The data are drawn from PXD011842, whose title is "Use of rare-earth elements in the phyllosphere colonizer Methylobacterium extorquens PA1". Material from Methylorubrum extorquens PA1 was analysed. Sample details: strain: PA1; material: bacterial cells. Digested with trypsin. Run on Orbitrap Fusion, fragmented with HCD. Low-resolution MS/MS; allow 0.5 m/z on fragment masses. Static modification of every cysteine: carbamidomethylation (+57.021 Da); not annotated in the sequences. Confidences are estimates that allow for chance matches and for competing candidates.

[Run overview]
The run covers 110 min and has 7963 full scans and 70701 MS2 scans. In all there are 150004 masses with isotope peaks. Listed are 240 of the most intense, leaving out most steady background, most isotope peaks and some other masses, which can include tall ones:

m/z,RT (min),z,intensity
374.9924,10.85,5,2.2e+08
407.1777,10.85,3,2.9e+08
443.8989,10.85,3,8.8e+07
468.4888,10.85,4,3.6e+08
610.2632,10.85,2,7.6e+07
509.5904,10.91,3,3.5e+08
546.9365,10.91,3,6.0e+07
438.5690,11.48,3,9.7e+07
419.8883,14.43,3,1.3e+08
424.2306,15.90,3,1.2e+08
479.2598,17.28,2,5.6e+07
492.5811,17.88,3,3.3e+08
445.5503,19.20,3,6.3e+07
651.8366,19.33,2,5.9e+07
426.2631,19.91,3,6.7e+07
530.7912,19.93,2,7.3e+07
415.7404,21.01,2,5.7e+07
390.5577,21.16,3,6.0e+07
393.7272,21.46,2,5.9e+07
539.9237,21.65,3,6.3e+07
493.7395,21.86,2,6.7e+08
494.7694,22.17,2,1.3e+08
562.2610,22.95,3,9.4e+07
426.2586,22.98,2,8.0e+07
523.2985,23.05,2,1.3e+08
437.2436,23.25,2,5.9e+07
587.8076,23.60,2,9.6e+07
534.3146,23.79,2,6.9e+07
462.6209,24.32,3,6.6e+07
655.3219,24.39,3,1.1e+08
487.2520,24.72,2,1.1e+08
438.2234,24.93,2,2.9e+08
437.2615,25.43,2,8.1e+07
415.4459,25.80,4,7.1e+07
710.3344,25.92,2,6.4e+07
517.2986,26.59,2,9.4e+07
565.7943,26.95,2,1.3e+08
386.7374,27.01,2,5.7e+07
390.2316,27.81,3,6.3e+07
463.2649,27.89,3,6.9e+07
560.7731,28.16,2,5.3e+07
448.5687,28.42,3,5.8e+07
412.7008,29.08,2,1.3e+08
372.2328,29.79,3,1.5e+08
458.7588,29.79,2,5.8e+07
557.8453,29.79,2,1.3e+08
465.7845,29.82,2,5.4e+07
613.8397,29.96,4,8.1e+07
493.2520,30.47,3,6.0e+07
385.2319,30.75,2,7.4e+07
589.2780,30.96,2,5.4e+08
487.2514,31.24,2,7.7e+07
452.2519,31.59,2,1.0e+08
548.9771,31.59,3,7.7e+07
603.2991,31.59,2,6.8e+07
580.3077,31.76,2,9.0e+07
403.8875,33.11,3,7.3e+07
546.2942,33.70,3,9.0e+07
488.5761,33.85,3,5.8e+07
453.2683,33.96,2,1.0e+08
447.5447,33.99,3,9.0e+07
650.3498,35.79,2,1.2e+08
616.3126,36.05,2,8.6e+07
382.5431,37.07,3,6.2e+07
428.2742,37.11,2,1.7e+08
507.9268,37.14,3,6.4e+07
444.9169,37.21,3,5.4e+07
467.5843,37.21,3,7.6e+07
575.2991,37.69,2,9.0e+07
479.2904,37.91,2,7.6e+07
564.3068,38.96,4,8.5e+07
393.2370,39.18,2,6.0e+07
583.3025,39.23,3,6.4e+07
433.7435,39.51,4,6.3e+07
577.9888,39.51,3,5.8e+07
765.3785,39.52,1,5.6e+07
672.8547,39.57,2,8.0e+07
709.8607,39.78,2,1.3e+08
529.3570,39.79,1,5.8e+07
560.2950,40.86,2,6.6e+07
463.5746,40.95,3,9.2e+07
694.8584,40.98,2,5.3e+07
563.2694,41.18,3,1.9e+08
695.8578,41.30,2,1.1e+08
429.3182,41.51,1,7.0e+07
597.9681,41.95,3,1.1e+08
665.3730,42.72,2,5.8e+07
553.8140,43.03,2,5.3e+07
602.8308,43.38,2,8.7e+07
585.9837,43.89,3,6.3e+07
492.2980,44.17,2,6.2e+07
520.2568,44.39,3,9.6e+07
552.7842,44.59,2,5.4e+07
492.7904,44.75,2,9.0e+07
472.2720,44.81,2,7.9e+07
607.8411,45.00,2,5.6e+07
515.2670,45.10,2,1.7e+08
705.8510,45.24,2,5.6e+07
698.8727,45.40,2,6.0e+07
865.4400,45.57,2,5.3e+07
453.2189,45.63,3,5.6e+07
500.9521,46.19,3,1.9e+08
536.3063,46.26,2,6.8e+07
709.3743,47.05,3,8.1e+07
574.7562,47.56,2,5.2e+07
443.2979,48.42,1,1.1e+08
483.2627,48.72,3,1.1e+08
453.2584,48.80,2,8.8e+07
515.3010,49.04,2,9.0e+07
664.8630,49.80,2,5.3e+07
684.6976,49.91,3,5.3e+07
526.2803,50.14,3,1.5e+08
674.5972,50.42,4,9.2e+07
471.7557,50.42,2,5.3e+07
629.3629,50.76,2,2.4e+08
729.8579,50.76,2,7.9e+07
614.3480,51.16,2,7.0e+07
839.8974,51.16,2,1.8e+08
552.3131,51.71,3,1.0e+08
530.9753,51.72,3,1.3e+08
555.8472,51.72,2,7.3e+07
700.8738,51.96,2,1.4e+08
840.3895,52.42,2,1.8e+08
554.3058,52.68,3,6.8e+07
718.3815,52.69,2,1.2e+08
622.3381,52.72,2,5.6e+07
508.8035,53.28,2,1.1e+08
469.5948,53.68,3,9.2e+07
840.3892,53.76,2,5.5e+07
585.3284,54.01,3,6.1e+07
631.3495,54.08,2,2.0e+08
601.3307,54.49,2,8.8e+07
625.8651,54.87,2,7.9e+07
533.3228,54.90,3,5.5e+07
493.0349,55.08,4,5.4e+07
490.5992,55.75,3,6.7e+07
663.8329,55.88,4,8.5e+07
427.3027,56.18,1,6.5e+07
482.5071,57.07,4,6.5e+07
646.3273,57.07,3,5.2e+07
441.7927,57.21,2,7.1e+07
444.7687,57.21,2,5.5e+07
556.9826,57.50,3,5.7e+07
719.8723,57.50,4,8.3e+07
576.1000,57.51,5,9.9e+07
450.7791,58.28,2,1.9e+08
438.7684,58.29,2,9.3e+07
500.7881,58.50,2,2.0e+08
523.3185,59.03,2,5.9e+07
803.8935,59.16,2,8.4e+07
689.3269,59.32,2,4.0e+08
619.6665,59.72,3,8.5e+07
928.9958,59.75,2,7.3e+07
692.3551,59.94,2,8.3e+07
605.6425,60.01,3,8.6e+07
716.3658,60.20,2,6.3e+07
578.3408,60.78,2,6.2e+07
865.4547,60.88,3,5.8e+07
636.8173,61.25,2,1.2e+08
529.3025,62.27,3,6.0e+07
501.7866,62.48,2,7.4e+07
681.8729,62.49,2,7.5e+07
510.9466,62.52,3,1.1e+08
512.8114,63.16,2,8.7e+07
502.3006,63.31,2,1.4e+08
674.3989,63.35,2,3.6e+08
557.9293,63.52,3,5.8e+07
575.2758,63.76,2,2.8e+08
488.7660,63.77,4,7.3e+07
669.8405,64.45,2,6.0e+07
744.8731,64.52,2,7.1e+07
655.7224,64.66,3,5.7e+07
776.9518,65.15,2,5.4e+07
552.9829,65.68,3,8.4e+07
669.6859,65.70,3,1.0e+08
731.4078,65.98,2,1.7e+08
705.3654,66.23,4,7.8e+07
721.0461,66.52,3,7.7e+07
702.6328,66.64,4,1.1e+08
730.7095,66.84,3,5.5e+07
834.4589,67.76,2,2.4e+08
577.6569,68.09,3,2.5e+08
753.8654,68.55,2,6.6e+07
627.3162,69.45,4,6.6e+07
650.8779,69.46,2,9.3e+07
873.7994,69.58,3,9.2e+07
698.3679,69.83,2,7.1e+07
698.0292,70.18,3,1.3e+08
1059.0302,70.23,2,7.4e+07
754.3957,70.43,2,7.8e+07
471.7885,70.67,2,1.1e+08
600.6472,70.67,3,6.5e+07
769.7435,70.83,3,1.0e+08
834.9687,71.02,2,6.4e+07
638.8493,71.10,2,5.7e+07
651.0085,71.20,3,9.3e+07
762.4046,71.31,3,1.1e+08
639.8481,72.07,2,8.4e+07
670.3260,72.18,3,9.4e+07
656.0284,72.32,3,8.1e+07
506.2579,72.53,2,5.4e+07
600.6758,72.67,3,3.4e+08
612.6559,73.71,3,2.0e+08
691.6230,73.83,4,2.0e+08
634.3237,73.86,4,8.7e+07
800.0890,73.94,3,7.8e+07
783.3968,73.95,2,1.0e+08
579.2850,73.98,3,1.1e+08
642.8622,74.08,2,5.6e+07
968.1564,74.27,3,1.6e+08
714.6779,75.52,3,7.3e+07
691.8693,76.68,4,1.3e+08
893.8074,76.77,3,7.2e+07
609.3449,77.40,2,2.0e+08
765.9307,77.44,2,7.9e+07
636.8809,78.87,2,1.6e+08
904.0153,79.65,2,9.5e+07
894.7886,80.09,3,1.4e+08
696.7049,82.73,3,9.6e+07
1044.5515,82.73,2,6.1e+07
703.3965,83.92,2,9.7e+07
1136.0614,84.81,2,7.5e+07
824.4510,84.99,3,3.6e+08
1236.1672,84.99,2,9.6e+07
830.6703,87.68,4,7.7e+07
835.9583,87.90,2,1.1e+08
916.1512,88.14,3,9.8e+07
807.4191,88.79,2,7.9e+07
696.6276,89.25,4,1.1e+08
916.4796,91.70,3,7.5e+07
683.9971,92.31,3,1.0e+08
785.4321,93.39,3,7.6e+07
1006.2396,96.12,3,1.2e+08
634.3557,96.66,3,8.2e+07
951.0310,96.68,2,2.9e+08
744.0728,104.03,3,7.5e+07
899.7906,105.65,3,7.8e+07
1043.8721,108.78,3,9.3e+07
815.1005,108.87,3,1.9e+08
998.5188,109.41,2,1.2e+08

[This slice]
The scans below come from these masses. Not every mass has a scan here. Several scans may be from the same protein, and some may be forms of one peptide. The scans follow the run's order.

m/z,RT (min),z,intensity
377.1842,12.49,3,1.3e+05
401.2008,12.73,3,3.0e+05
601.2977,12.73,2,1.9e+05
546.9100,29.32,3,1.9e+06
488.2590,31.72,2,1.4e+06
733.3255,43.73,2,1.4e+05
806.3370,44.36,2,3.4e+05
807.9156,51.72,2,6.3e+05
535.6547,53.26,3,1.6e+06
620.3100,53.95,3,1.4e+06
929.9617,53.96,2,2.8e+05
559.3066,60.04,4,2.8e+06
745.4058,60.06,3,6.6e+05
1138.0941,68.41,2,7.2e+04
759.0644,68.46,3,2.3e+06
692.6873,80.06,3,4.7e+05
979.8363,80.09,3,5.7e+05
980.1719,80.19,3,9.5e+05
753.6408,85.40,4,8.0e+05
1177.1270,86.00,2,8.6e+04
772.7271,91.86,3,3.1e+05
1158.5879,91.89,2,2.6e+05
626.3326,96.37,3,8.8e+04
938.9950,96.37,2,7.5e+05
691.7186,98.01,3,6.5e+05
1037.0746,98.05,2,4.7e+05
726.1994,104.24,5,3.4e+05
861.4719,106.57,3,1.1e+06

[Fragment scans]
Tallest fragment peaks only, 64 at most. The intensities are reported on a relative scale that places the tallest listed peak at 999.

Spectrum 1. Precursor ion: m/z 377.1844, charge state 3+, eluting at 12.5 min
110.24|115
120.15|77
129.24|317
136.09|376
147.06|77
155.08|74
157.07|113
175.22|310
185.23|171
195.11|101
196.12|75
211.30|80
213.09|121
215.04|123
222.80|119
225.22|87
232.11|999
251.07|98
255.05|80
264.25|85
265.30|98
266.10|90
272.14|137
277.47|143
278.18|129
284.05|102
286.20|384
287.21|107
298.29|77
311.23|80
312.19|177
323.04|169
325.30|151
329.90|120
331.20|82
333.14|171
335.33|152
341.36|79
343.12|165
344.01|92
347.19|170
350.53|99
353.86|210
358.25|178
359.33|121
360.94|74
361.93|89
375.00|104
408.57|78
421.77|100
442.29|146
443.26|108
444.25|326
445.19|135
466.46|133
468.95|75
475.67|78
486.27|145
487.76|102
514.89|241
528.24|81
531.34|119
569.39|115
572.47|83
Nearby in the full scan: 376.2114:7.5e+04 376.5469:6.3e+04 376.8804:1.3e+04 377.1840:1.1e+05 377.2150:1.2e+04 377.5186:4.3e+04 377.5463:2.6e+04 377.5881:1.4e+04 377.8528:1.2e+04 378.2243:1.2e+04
Peptide: YGHQISPDGR (99%)
Fragment ions:
- 136.09: imm(Y)
- 175.22: y1
- 232.11: y2
- 347.19: y3
- 358.25: b3
- 444.25: y4
- 445.19: y4 iso1
- 486.27: b4
- 531.34: y5

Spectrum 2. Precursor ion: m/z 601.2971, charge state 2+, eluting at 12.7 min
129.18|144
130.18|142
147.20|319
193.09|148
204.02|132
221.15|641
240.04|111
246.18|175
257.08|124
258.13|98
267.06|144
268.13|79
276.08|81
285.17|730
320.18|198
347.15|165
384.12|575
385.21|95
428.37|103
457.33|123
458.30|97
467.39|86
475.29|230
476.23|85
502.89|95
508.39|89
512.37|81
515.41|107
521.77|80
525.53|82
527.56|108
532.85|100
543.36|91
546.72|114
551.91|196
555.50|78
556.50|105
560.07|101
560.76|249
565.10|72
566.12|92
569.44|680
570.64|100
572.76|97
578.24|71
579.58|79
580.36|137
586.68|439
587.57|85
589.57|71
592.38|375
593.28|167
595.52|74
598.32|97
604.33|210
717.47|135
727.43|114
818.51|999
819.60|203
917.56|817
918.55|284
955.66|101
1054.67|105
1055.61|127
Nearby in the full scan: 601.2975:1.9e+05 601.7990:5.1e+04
Peptide: M(+15.99)HVTIEQAEK (98%)
Fragment ions:
- 129.18: y1-H2O
- 147.20: y1
- 257.08: a2
- 267.06: b2-H2O
- 276.08: y2
- 285.17: b2
- 347.15: y3
- 384.12: b3
- 385.21: b3 iso1
- 428.37: b7^2
- 457.33: y4-H2O or a4
- 475.29: y4
- 476.23: y4 iso1
- 580.36: b5-H2O
- 592.38: precursor-H2O^2
- 598.32: b5
- 604.33: y5
- 717.47: y6
- 727.43: b6
- 818.51: y7
- 819.60: y7 iso1
- 917.56: y8
- 918.55: y8 iso1
- 1054.67: y9
- 1055.61: b9

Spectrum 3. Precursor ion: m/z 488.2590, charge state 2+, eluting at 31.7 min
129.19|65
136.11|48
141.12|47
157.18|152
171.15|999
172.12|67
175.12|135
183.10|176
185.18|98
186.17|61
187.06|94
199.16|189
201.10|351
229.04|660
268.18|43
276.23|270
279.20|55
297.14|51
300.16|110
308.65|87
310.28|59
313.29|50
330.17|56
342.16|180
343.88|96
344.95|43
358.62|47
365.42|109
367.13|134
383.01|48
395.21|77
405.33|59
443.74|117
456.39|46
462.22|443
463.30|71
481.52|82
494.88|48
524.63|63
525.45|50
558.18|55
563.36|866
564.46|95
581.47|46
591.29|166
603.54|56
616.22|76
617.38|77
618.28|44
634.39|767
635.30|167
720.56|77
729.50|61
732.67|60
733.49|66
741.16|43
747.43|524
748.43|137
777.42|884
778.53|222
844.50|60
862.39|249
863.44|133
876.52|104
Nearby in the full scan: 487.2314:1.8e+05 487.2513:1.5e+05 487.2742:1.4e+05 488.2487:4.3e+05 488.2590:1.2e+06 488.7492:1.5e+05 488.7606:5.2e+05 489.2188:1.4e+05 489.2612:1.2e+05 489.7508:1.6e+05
Peptide: IDLATGETR (99%)
Fragment ions:
- 157.18: y1-H2O
- 175.12: y1
- 201.10: a2
- 229.04: b2
- 276.23: y2
- 308.65: y6-H2O^2
- 342.16: b3
- 395.21: b4-H2O
- 405.33: y3
- 462.22: y4
- 463.30: y4 iso1
- 563.36: y5
- 564.46: y5 iso1
- 616.22: y6-H2O
- 617.38: y6-NH3
- 634.39: y6
- 635.30: y6 iso1
- 747.43: y7
- 748.43: y7 iso1
- 844.50: y8-H2O
- 862.39: y8
- 863.44: y8 iso1

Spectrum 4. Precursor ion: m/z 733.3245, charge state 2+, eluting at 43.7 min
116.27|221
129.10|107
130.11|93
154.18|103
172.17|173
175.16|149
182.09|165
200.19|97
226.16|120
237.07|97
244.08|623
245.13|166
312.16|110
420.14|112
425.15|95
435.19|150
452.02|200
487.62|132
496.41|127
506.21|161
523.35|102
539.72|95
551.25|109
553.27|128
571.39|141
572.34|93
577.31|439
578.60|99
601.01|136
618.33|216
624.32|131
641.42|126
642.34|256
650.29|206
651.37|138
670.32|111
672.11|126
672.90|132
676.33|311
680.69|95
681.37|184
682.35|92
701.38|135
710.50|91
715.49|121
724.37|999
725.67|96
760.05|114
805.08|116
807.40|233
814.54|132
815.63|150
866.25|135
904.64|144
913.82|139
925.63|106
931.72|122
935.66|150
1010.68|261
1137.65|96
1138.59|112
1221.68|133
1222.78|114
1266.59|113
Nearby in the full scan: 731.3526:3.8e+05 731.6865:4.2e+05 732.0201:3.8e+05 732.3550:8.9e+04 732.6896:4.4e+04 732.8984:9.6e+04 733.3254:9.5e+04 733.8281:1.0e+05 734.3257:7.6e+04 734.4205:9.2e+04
Peptide: QAESDQMVAAMER (99%)
Fragment ions:
- 172.17: a2
- 175.16: y1
- 182.09: b2-H2O
- 200.19: b2
- 312.16: b3-NH3
- 435.19: y3
- 506.21: y4
- 577.31: y5
- 642.34: b6-NH3
- 676.33: y6
- 724.37: precursor-H2O^2
- 807.40: y7
- 1137.65: y10
- 1266.59: y11

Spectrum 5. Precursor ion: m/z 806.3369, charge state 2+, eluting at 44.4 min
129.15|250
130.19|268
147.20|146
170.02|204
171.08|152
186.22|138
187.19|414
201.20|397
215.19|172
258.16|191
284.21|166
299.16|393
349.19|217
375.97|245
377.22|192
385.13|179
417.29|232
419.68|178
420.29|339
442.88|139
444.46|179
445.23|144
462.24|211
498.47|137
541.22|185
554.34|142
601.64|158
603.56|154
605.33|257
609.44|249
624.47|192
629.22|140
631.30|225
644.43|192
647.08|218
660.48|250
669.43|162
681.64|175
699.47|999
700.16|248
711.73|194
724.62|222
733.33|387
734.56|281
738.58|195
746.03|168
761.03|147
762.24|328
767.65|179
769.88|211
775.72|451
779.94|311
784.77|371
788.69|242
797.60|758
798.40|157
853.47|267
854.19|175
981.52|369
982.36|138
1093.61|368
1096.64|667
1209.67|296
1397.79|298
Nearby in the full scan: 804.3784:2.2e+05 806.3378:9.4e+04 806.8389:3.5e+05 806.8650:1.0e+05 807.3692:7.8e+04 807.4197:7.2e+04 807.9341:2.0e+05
Peptide: unidentified

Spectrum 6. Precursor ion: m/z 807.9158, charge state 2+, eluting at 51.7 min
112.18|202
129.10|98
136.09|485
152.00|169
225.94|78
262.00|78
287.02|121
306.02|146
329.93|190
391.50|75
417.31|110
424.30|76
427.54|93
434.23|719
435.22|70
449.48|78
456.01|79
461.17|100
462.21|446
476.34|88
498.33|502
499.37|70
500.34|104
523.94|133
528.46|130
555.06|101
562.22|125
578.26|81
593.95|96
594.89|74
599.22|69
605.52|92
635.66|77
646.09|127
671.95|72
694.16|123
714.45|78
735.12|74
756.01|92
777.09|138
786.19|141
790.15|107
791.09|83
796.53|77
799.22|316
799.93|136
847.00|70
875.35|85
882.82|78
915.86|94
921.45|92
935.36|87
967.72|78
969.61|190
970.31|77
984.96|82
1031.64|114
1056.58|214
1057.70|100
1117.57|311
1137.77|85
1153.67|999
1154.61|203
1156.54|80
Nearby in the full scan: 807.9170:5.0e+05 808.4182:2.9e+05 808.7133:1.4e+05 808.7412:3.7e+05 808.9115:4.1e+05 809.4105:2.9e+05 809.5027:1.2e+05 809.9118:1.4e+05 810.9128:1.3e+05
Peptide: (-17.03)-QVNHPSPTGTDLPIR (90%)
Fragment ions:
- 112.18: b1
- 434.23: a4
- 462.21: b4
- 476.34: y9-H2O^2
- 498.33: y4
- 499.37: y4 iso1
- 646.09: y12^2
- 714.45: y6
- 799.22: precursor-H2O^2
- 969.61: y9
- 1056.58: y10
- 1057.70: y10 iso1
- 1117.57: b11
- 1153.67: y11
- 1154.61: y11 iso1

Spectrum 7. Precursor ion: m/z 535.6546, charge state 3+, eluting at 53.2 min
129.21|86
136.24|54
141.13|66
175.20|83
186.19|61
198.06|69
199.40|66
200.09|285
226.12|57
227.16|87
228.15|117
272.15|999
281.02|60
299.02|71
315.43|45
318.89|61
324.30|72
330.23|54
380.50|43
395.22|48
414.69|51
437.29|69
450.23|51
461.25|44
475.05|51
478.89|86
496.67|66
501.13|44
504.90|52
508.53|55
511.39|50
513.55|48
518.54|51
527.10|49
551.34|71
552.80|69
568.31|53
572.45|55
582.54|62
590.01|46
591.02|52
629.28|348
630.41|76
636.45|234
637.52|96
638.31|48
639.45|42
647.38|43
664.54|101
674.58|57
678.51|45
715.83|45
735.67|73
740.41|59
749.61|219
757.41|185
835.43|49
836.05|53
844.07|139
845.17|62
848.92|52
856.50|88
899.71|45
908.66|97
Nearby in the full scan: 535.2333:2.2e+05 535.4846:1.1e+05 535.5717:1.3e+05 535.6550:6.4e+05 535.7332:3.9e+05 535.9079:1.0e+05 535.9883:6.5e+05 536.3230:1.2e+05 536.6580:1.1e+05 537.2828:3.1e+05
Peptide: IKAPLLIVQGANDPR (99%)
Fragment ions:
- 175.20: y1
- 272.15: y2
- 572.45: y5
- 629.28: y6
- 630.41: y6 iso1
- 636.45: b6
- 637.52: b6 iso1
- 749.61: b7
- 757.41: y7
- 856.50: y8

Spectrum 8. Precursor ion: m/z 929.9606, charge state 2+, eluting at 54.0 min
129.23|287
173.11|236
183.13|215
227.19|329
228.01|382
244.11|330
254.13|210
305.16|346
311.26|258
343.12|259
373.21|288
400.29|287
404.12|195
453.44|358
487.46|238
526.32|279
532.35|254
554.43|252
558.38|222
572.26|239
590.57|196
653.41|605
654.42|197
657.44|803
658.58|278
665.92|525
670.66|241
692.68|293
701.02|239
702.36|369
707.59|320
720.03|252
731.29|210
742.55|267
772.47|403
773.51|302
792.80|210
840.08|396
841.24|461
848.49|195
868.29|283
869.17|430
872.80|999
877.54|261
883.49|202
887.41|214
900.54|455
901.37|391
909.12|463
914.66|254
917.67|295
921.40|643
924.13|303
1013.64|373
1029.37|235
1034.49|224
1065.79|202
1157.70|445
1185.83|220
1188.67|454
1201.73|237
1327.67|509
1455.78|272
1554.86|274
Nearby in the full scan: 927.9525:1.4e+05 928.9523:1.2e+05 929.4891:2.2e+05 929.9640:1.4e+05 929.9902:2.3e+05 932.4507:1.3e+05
Peptide: DGAVADEVERDGIGAVSAK (99%)
Fragment ions:
- 173.11: b2
- 244.11: b3
- 305.16: y3
- 343.12: b4
- 400.29: y9-H2O^2
- 404.12: y4
- 487.46: y10^2
- 532.35: y6
- 665.92: y13^2
- 702.36: y8
- 868.29: b9-H2O
- 872.80: y18^2
- 921.40: precursor-H2O^2
- 1201.73: y12
- 1327.67: b13
- 1455.78: b15
- 1554.86: b16

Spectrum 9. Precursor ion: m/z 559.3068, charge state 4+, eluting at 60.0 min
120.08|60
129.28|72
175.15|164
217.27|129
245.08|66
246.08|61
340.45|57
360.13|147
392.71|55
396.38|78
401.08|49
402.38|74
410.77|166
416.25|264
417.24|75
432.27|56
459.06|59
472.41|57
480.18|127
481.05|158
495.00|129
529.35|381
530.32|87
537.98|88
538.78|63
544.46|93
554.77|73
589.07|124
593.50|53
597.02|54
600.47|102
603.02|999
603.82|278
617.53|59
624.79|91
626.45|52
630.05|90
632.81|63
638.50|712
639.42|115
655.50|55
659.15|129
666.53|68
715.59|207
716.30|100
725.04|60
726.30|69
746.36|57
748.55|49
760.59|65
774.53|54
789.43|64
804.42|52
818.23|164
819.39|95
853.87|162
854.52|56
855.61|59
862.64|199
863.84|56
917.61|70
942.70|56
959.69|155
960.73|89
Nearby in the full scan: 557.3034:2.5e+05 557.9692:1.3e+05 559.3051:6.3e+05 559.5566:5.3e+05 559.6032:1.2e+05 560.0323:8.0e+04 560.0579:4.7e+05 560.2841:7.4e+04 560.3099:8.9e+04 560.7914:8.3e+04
Peptide: RRPAEPLPASEAPFDAIGLAR (99%)
Fragment ions:
- 120.08: imm(F)
- 129.28: a1
- 175.15: y1
- 410.77: b7^2
- 416.25: y4
- 417.24: y4 iso1
- 495.00: b9^2
- 529.35: y5
- 530.32: y5 iso1
- 600.47: y6
- 603.02: b11^2
- 638.50: b12^2
- 715.59: y7
- 760.59: b14^2
- 818.23: b15^2
- 853.87: b16^2
- 862.64: y8
- 863.84: y8 iso1
- 917.61: b8
- 959.69: y9
- 960.73: y9 iso1

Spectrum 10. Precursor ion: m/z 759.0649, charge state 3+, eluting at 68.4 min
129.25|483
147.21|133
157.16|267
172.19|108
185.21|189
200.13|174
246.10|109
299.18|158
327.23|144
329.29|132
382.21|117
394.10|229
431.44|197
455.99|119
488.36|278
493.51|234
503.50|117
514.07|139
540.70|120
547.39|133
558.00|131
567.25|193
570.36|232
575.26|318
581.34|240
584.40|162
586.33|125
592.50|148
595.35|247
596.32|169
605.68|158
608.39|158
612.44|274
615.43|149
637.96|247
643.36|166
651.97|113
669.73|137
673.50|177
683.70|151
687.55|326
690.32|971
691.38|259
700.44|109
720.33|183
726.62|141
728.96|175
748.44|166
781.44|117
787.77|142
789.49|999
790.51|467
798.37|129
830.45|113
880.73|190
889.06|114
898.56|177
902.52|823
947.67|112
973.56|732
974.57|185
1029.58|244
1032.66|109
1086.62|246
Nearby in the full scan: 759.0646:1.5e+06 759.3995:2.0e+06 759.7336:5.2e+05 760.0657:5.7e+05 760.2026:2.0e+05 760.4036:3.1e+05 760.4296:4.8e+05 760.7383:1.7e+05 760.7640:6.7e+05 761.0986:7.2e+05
Peptide: AKAVELGTQMCIAIVDSGGNLK (99%)
Fragment ions:
- 129.25: y1-H2O
- 147.21: y1
- 172.19: a2
- 200.13: b2
- 488.36: y5
- 575.26: y6
- 584.40: a6
- 586.33: b11-H2O^2
- 595.35: b11^2 or b6-NH3
- 612.44: b6
- 651.97: b12^2
- 687.55: b13^2
- 690.32: y7
- 691.38: y7 iso1
- 789.49: y8
- 790.51: y8 iso1
- 889.06: y17^2
- 898.56: b9
- 902.52: y9
- 973.56: y10
- 974.57: y10 iso1
- 1029.58: b10
- 1086.62: y11

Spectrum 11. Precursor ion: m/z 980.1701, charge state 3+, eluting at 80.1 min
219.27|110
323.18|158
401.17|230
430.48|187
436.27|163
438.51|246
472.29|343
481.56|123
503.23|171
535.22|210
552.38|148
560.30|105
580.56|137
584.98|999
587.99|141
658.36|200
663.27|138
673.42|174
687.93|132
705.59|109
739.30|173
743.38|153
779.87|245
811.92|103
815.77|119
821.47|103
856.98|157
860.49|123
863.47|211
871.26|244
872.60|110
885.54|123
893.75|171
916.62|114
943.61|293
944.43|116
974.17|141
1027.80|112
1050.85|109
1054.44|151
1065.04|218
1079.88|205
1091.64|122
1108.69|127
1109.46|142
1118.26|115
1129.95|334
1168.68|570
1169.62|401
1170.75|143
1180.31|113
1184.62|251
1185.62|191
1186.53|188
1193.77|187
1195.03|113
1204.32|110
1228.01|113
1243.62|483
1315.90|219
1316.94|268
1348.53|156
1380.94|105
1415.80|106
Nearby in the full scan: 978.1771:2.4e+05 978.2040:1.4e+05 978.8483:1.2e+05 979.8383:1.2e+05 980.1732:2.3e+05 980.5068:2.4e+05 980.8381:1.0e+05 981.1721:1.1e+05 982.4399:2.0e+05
Peptide: AGNPLVQTSGDELKLVFPQAEAEAAPER isolated at M+1 (70%); AGNPLVQTSGDELKLVFPQ(+0.98)AEAEAAPER (15%)
Fragment ions under the best match:
- 323.18: b4-NH3
- 401.17: y3
- 436.27: b5-NH3
- 472.29: y4
- 552.38: b6
- 584.98: y11^2
- 658.36: y12^2
- 743.38: y7
- 811.92: b16^2
- 872.60: y8
- 943.61: y9
- 944.43: y9 iso1
- 974.17: precursor-H2O^3
- 1129.95: y21^2
- 1168.68: y11
- 1193.77: y22^2
- 1243.62: y23^2
- 1315.90: y12
- 1348.53: y25^2

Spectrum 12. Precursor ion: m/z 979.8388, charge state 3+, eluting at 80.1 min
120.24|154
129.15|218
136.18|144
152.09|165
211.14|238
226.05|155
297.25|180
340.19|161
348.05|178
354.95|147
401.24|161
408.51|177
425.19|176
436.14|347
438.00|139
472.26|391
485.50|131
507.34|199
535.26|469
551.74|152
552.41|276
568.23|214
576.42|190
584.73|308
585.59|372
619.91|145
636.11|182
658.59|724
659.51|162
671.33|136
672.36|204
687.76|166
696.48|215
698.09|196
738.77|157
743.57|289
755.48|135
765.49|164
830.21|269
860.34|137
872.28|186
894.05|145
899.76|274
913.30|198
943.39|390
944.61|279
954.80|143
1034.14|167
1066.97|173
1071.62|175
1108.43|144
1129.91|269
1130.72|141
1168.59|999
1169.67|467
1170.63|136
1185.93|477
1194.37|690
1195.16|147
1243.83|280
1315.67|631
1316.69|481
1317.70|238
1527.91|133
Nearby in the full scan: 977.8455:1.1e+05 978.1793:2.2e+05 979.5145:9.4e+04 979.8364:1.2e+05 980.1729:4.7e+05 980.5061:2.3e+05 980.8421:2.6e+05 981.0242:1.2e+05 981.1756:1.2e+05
Peptide: AGNPLVQTSGDELKLVFPQAEAEAAPER (99%)
Fragment ions:
- 120.24: imm(F)
- 129.15: b2
- 226.05: b3-NH3
- 340.19: b4
- 401.24: y3
- 472.26: y4
- 535.26: b6-NH3
- 552.41: b6
- 658.59: y12^2
- 672.36: y6
- 743.57: y7
- 755.48: y14-H2O^2
- 943.39: y9
- 1071.62: y10
- 1129.91: y21^2
- 1168.59: y11
- 1315.67: y12
- 1316.69: y12 iso1
- 1527.91: y14

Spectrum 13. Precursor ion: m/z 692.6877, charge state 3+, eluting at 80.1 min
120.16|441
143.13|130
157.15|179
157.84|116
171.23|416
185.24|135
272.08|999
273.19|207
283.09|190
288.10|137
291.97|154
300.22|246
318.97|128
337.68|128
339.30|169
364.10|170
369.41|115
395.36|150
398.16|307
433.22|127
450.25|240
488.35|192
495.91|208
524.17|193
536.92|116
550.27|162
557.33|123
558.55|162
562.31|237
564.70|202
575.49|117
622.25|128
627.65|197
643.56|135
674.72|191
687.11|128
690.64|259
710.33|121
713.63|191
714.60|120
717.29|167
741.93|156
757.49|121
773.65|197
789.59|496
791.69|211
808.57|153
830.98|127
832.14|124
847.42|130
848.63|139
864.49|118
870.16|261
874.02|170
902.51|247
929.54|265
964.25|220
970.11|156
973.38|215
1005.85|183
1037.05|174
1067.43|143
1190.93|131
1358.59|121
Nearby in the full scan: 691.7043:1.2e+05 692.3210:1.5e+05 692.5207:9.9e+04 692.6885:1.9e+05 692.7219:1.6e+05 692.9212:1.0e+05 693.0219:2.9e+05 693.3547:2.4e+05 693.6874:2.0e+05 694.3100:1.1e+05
Relative to scan 10, the neutral mass is about 199.13 Da lighter. Recurring here: scan 10's y5, y6, y7, y8 and y9.
Peptide: AVELGTQMCIAIVDSGGNLK (90%)
Fragment ions:
- 143.13: a2
- 171.23: b2
- 272.08: a3
- 300.22: b3
- 395.36: b4-H2O or y8^2
- 488.35: y5
- 557.33: y6-H2O
- 575.49: y6
- 687.11: precursor-H2O^3
- 690.64: y7
- 789.59: y8
- 902.51: y9
- 973.38: b9-NH3 or y10

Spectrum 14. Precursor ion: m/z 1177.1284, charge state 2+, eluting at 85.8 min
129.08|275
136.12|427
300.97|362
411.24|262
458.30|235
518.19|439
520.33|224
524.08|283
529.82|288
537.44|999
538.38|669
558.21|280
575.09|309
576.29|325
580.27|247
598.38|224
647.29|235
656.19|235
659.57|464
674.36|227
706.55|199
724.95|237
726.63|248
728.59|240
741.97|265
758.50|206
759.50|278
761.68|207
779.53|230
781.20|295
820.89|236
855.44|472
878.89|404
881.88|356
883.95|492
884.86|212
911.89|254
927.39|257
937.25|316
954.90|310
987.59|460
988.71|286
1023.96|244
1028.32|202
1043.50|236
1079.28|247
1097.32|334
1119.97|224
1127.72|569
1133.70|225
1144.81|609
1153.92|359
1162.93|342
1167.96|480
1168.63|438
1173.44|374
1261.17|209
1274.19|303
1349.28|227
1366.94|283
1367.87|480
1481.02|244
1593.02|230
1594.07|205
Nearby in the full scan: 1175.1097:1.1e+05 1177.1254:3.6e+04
Peptide: no peptide assigned

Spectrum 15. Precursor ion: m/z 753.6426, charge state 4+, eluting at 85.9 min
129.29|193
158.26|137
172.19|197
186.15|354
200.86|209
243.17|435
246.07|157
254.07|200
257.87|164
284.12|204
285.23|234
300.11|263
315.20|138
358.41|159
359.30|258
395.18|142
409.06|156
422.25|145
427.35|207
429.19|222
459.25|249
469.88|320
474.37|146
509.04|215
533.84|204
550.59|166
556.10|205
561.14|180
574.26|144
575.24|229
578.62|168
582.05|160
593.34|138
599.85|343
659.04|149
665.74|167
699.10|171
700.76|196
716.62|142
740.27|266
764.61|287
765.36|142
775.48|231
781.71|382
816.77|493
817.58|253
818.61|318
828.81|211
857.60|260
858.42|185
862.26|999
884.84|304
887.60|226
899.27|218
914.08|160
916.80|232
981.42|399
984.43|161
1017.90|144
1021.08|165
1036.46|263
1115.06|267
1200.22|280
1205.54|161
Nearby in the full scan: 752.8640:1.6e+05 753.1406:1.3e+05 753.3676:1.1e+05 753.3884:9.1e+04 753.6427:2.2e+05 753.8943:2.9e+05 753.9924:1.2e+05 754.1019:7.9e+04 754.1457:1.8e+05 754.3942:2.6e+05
Peptide: ADLEGQGIESWLGKPWIDTVTVESRPK (90%)
Fragment ions:
- 200.86: y3^2
- 300.11: b3
- 358.41: y6^2
- 429.19: b4
- 509.04: y9^2
- 764.61: y13^2
- 816.77: y7
- 817.58: y7 iso1
- 828.81: y14^2
- 862.26: y23^3
- 884.84: b16^2
- 1115.06: y19^2

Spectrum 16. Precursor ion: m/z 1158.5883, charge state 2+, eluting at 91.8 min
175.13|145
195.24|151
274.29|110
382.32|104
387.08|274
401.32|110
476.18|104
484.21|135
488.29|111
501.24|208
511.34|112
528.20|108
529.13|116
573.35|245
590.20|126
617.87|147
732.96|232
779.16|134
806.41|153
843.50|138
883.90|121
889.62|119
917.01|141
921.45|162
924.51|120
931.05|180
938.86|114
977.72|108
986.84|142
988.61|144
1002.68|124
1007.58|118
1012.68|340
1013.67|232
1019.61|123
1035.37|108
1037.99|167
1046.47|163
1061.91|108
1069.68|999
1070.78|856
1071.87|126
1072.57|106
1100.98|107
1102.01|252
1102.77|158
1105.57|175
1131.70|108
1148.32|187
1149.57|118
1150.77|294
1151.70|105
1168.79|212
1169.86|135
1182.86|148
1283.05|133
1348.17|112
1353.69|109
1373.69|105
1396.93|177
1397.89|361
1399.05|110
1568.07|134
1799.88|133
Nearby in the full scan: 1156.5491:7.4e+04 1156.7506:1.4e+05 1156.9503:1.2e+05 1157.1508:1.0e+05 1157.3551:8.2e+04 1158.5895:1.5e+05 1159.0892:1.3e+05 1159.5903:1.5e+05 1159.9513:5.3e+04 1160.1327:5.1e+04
Peptide: NPGSYACGIDLVGPANLETLVR (99%)
Fragment ions:
- 175.13: y1
- 195.24: b2-NH3
- 274.29: y2
- 488.29: y4
- 501.24: b5-H2O
- 573.35: b6-NH3
- 590.20: b6
- 1007.58: a10
- 1012.68: y9
- 1013.67: y9 iso1
- 1035.37: b10
- 1069.68: y10
- 1070.78: y10 iso1
- 1131.70: b11-NH3
- 1149.57: precursor-H2O^2
- 1168.79: y11
- 1169.86: y11 iso1
- 1396.93: y13

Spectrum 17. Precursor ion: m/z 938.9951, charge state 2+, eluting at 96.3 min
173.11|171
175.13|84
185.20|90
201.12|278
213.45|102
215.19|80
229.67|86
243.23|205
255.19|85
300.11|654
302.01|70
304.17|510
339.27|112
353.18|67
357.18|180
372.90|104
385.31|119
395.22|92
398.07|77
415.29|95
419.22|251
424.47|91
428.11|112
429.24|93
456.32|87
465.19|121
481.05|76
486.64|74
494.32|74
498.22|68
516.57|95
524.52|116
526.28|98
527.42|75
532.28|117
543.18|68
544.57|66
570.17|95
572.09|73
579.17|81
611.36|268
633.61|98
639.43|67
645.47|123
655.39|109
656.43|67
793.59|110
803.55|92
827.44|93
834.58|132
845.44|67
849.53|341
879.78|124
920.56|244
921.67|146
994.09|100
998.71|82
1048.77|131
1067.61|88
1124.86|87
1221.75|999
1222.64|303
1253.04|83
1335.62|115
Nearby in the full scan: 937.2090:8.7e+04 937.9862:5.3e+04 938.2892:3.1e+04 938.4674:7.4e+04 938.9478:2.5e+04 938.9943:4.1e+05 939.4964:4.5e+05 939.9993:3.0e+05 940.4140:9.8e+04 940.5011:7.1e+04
Peptide: SLVIENPGFAGFLIDER (99%)
Fragment ions:
- 173.11: a2
- 175.13: y1
- 201.12: b2
- 300.11: b3
- 304.17: y2
- 385.31: a4
- 395.22: b4-H2O
- 419.22: y3
- 524.52: b5-H2O
- 532.28: y4
- 611.36: y11^2
- 639.43: b6-NH3
- 645.47: y5
- 849.53: y7
- 920.56: y8
- 921.67: y8 iso1
- 1067.61: y9
- 1221.75: y11
- 1222.64: y11 iso1
- 1335.62: y12

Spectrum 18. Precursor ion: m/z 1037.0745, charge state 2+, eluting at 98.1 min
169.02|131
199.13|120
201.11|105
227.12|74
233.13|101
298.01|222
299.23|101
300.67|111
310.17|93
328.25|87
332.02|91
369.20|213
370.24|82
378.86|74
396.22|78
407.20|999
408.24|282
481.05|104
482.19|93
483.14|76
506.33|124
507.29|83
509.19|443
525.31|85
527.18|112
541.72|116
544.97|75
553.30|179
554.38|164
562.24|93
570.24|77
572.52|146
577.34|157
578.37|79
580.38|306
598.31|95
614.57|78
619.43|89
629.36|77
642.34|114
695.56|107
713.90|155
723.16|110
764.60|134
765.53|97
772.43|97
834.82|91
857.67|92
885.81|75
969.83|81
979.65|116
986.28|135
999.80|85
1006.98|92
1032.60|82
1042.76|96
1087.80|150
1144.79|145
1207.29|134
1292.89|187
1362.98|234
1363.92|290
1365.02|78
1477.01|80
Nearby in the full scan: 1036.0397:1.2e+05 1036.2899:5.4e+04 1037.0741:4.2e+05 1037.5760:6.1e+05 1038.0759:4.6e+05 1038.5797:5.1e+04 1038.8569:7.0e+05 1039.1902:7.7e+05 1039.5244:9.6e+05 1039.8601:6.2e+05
Peptide: AGTPAEAIAFGNAVLIAVPYK (90%)
Fragment ions:
- 310.17: y2
- 407.20: y3
- 408.24: y3 iso1
- 506.33: y4
- 509.19: b6-H2O
- 527.18: b6
- 570.24: a7
- 577.34: y5
- 578.37: y5 iso1
- 580.38: b7-H2O
- 598.31: b7
- 764.60: b9-H2O
- 885.81: y8-NH3
- 1087.80: y10
- 1144.79: y11
- 1362.98: y13

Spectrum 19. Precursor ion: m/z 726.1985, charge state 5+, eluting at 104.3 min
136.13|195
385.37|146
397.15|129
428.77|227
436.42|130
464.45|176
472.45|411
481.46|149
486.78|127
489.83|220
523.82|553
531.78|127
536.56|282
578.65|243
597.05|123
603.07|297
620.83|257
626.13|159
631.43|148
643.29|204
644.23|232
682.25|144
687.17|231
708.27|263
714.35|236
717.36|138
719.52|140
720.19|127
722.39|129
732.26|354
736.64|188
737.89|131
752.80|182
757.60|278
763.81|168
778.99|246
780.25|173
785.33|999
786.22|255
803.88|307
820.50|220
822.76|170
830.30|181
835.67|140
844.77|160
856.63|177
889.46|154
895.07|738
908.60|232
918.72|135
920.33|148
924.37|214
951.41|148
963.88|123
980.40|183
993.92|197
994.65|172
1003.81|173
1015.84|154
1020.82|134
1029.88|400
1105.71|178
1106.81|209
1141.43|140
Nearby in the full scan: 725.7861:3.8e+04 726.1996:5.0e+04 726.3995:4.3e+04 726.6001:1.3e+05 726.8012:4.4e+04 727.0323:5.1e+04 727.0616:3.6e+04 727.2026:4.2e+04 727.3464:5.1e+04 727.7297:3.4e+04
Peptide: SRDGLDLVSYLSRPLDAQAPGPLVLLVHGGPWAR isolated at M+1 (90%)
Fragment ions:
- 136.13: imm(Y)
- 428.77: b8^2
- 472.45: b9^2
- 603.07: y11^2
- 643.29: y6
- 644.23: b6
- 732.26: b13^2
- 736.64: y14^2
- 757.60: b7
- 785.33: y15^2
- 856.63: b8
- 920.33: y18^2
- 1020.82: b19-H2O^2
- 1029.88: b19^2
- 1105.71: y10
- 1106.81: b21^2 or b10

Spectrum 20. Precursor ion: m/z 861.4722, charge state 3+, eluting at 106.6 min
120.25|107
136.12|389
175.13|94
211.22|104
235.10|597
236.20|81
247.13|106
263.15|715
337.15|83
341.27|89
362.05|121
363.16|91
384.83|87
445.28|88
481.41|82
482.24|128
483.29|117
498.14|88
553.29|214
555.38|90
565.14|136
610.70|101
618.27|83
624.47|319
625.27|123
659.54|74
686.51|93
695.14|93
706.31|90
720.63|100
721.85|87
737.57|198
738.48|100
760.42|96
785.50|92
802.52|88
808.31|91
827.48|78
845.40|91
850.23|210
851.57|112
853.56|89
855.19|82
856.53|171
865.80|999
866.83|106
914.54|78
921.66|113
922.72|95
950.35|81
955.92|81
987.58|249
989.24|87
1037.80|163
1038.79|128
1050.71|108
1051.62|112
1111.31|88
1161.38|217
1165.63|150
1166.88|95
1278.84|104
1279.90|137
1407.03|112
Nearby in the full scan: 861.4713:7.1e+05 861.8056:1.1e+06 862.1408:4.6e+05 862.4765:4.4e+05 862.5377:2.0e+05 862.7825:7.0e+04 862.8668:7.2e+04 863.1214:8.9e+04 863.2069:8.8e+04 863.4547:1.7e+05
Peptide: YVVFTGGEPLLQLDEALIAAVHAR (99%)
Fragment ions:
- 120.25: imm(F)
- 136.12: imm(Y)
- 175.13: y1
- 235.10: a2
- 263.15: b2
- 362.05: b3
- 482.24: y4
- 553.29: y5
- 624.47: y6
- 625.27: y6 iso1
- 706.31: b7-H2O
- 737.57: y7
- 738.48: y7 iso1
- 760.42: y14^2
- 853.56: b8
- 865.80: y16^2
- 914.54: b17-H2O^2
- 921.66: y9
- 950.35: b9
- 1037.80: y20^2
- 1050.71: y10
- 1111.31: y21^2
- 1165.63: y11
- 1278.84: y12

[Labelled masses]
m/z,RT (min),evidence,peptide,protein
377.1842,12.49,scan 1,YGHQISPDGR,Peptidase S9 prolyl oligopeptidase catalytic domain-containing protein (Q8RPA3)
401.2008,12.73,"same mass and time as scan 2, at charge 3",M(+15.99)HVTIEQAEK,efgA
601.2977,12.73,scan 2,M(+15.99)HVTIEQAEK,efgA
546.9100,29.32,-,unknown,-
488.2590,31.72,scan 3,IDLATGETR,Peptidase S9 prolyl oligopeptidase catalytic domain-containing protein (Q8RPA3)
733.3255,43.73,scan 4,QAESDQMVAAMER,Peptidase S9 prolyl oligopeptidase catalytic domain-containing protein (Q8RPA3)
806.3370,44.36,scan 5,unknown,-
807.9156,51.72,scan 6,(-17.03)-QVNHPSPTGTDLPIR,ppsR
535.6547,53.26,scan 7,IKAPLLIVQGANDPR,Peptidase S9 prolyl oligopeptidase catalytic domain-containing protein (Q8RPA3)
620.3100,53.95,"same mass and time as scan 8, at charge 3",DGAVADEVERDGIGAVSAK,NADP oxidoreductase (A0A1S1P4N8)
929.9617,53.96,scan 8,DGAVADEVERDGIGAVSAK,NADP oxidoreductase (A0A1S1P4N8)
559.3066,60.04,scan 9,RRPAEPLPASEAPFDAIGLAR,Pyridoxamine 5'-phosphate oxidase-related FMN-binding (B7KR77)
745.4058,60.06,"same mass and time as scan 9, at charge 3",RRPAEPLPASEAPFDAIGLAR,Pyridoxamine 5'-phosphate oxidase-related FMN-binding (B7KR77)
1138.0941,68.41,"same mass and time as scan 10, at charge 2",AKAVELGTQMCIAIVDSGGNLK,efgA
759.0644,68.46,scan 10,AKAVELGTQMCIAIVDSGGNLK,efgA
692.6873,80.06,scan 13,AVELGTQMCIAIVDSGGNLK,efgA
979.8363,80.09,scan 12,AGNPLVQTSGDELKLVFPQAEAEAAPER,queE
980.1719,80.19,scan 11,AGNPLVQTSGDELKLVFPQAEAEAAPER isolated at M+1 (uncertain),queE
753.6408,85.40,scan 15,ADLEGQGIESWLGKPWIDTVTVESRPK,ppsR
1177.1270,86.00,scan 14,unknown,-
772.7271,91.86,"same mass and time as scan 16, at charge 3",NPGSYACGIDLVGPANLETLVR,Peptidase S9 prolyl oligopeptidase catalytic domain-containing protein (Q8RPA3)
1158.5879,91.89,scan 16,NPGSYACGIDLVGPANLETLVR,Peptidase S9 prolyl oligopeptidase catalytic domain-containing protein (Q8RPA3)
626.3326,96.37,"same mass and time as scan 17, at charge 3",SLVIENPGFAGFLIDER,Peptidase S9 prolyl oligopeptidase catalytic domain-containing protein (Q8RPA3)
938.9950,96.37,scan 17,SLVIENPGFAGFLIDER,Peptidase S9 prolyl oligopeptidase catalytic domain-containing protein (Q8RPA3)
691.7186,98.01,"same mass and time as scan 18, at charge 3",AGTPAEAIAFGNAVLIAVPYK,NADP oxidoreductase (A0A1S1P4N8)
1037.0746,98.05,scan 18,AGTPAEAIAFGNAVLIAVPYK,NADP oxidoreductase (A0A1S1P4N8)
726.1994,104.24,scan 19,SRDGLDLVSYLSRPLDAQAPGPLVLLVHGGPWAR isolated at M+1,Peptidase S9 prolyl oligopeptidase catalytic domain-containing protein (Q8RPA3)
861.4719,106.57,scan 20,YVVFTGGEPLLQLDEALIAAVHAR,queE

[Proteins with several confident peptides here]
- Scans 1, 3, 4, 7, 16, 17 and 19: 7 peptides of Peptidase S9 prolyl oligopeptidase catalytic domain-containing protein (Q8RPA3, Methylorubrum extorquens). These scans cover residues 17-26, 147-163, 230-238, 354-387, 474-495, 536-550 and 553-565 of its 626 residues.
- Scans 2, 10 and 13: 3 peptides of Formaldehyde-sensing protein EfgA (efgA, P0DX96, Methylorubrum extorquens). These scans cover residues 1-10 and 17-38 of its 144 residues.
- Scans 6 and 15: 2 peptides of Transcriptional regulator PpsR (ppsR, A0A1S1P639, Methylorubrum extorquens). These scans cover residues 59-85 and 103-117 of its 486 residues.
- Scans 8 and 18: 2 peptides of NADP oxidoreductase (BK022_13760, A0A1S1P4N8, Methylorubrum extorquens). These scans cover residues 86-106 and 135-153 of its 245 residues.
- Scans 11, 12 and 20: 2 peptides of 7-carboxy-7-deazaguanine synthase (queE, A0A2N9AW08, Methylorubrum extorquens). These scans cover residues 86-109 and 136-163 of its 212 residues.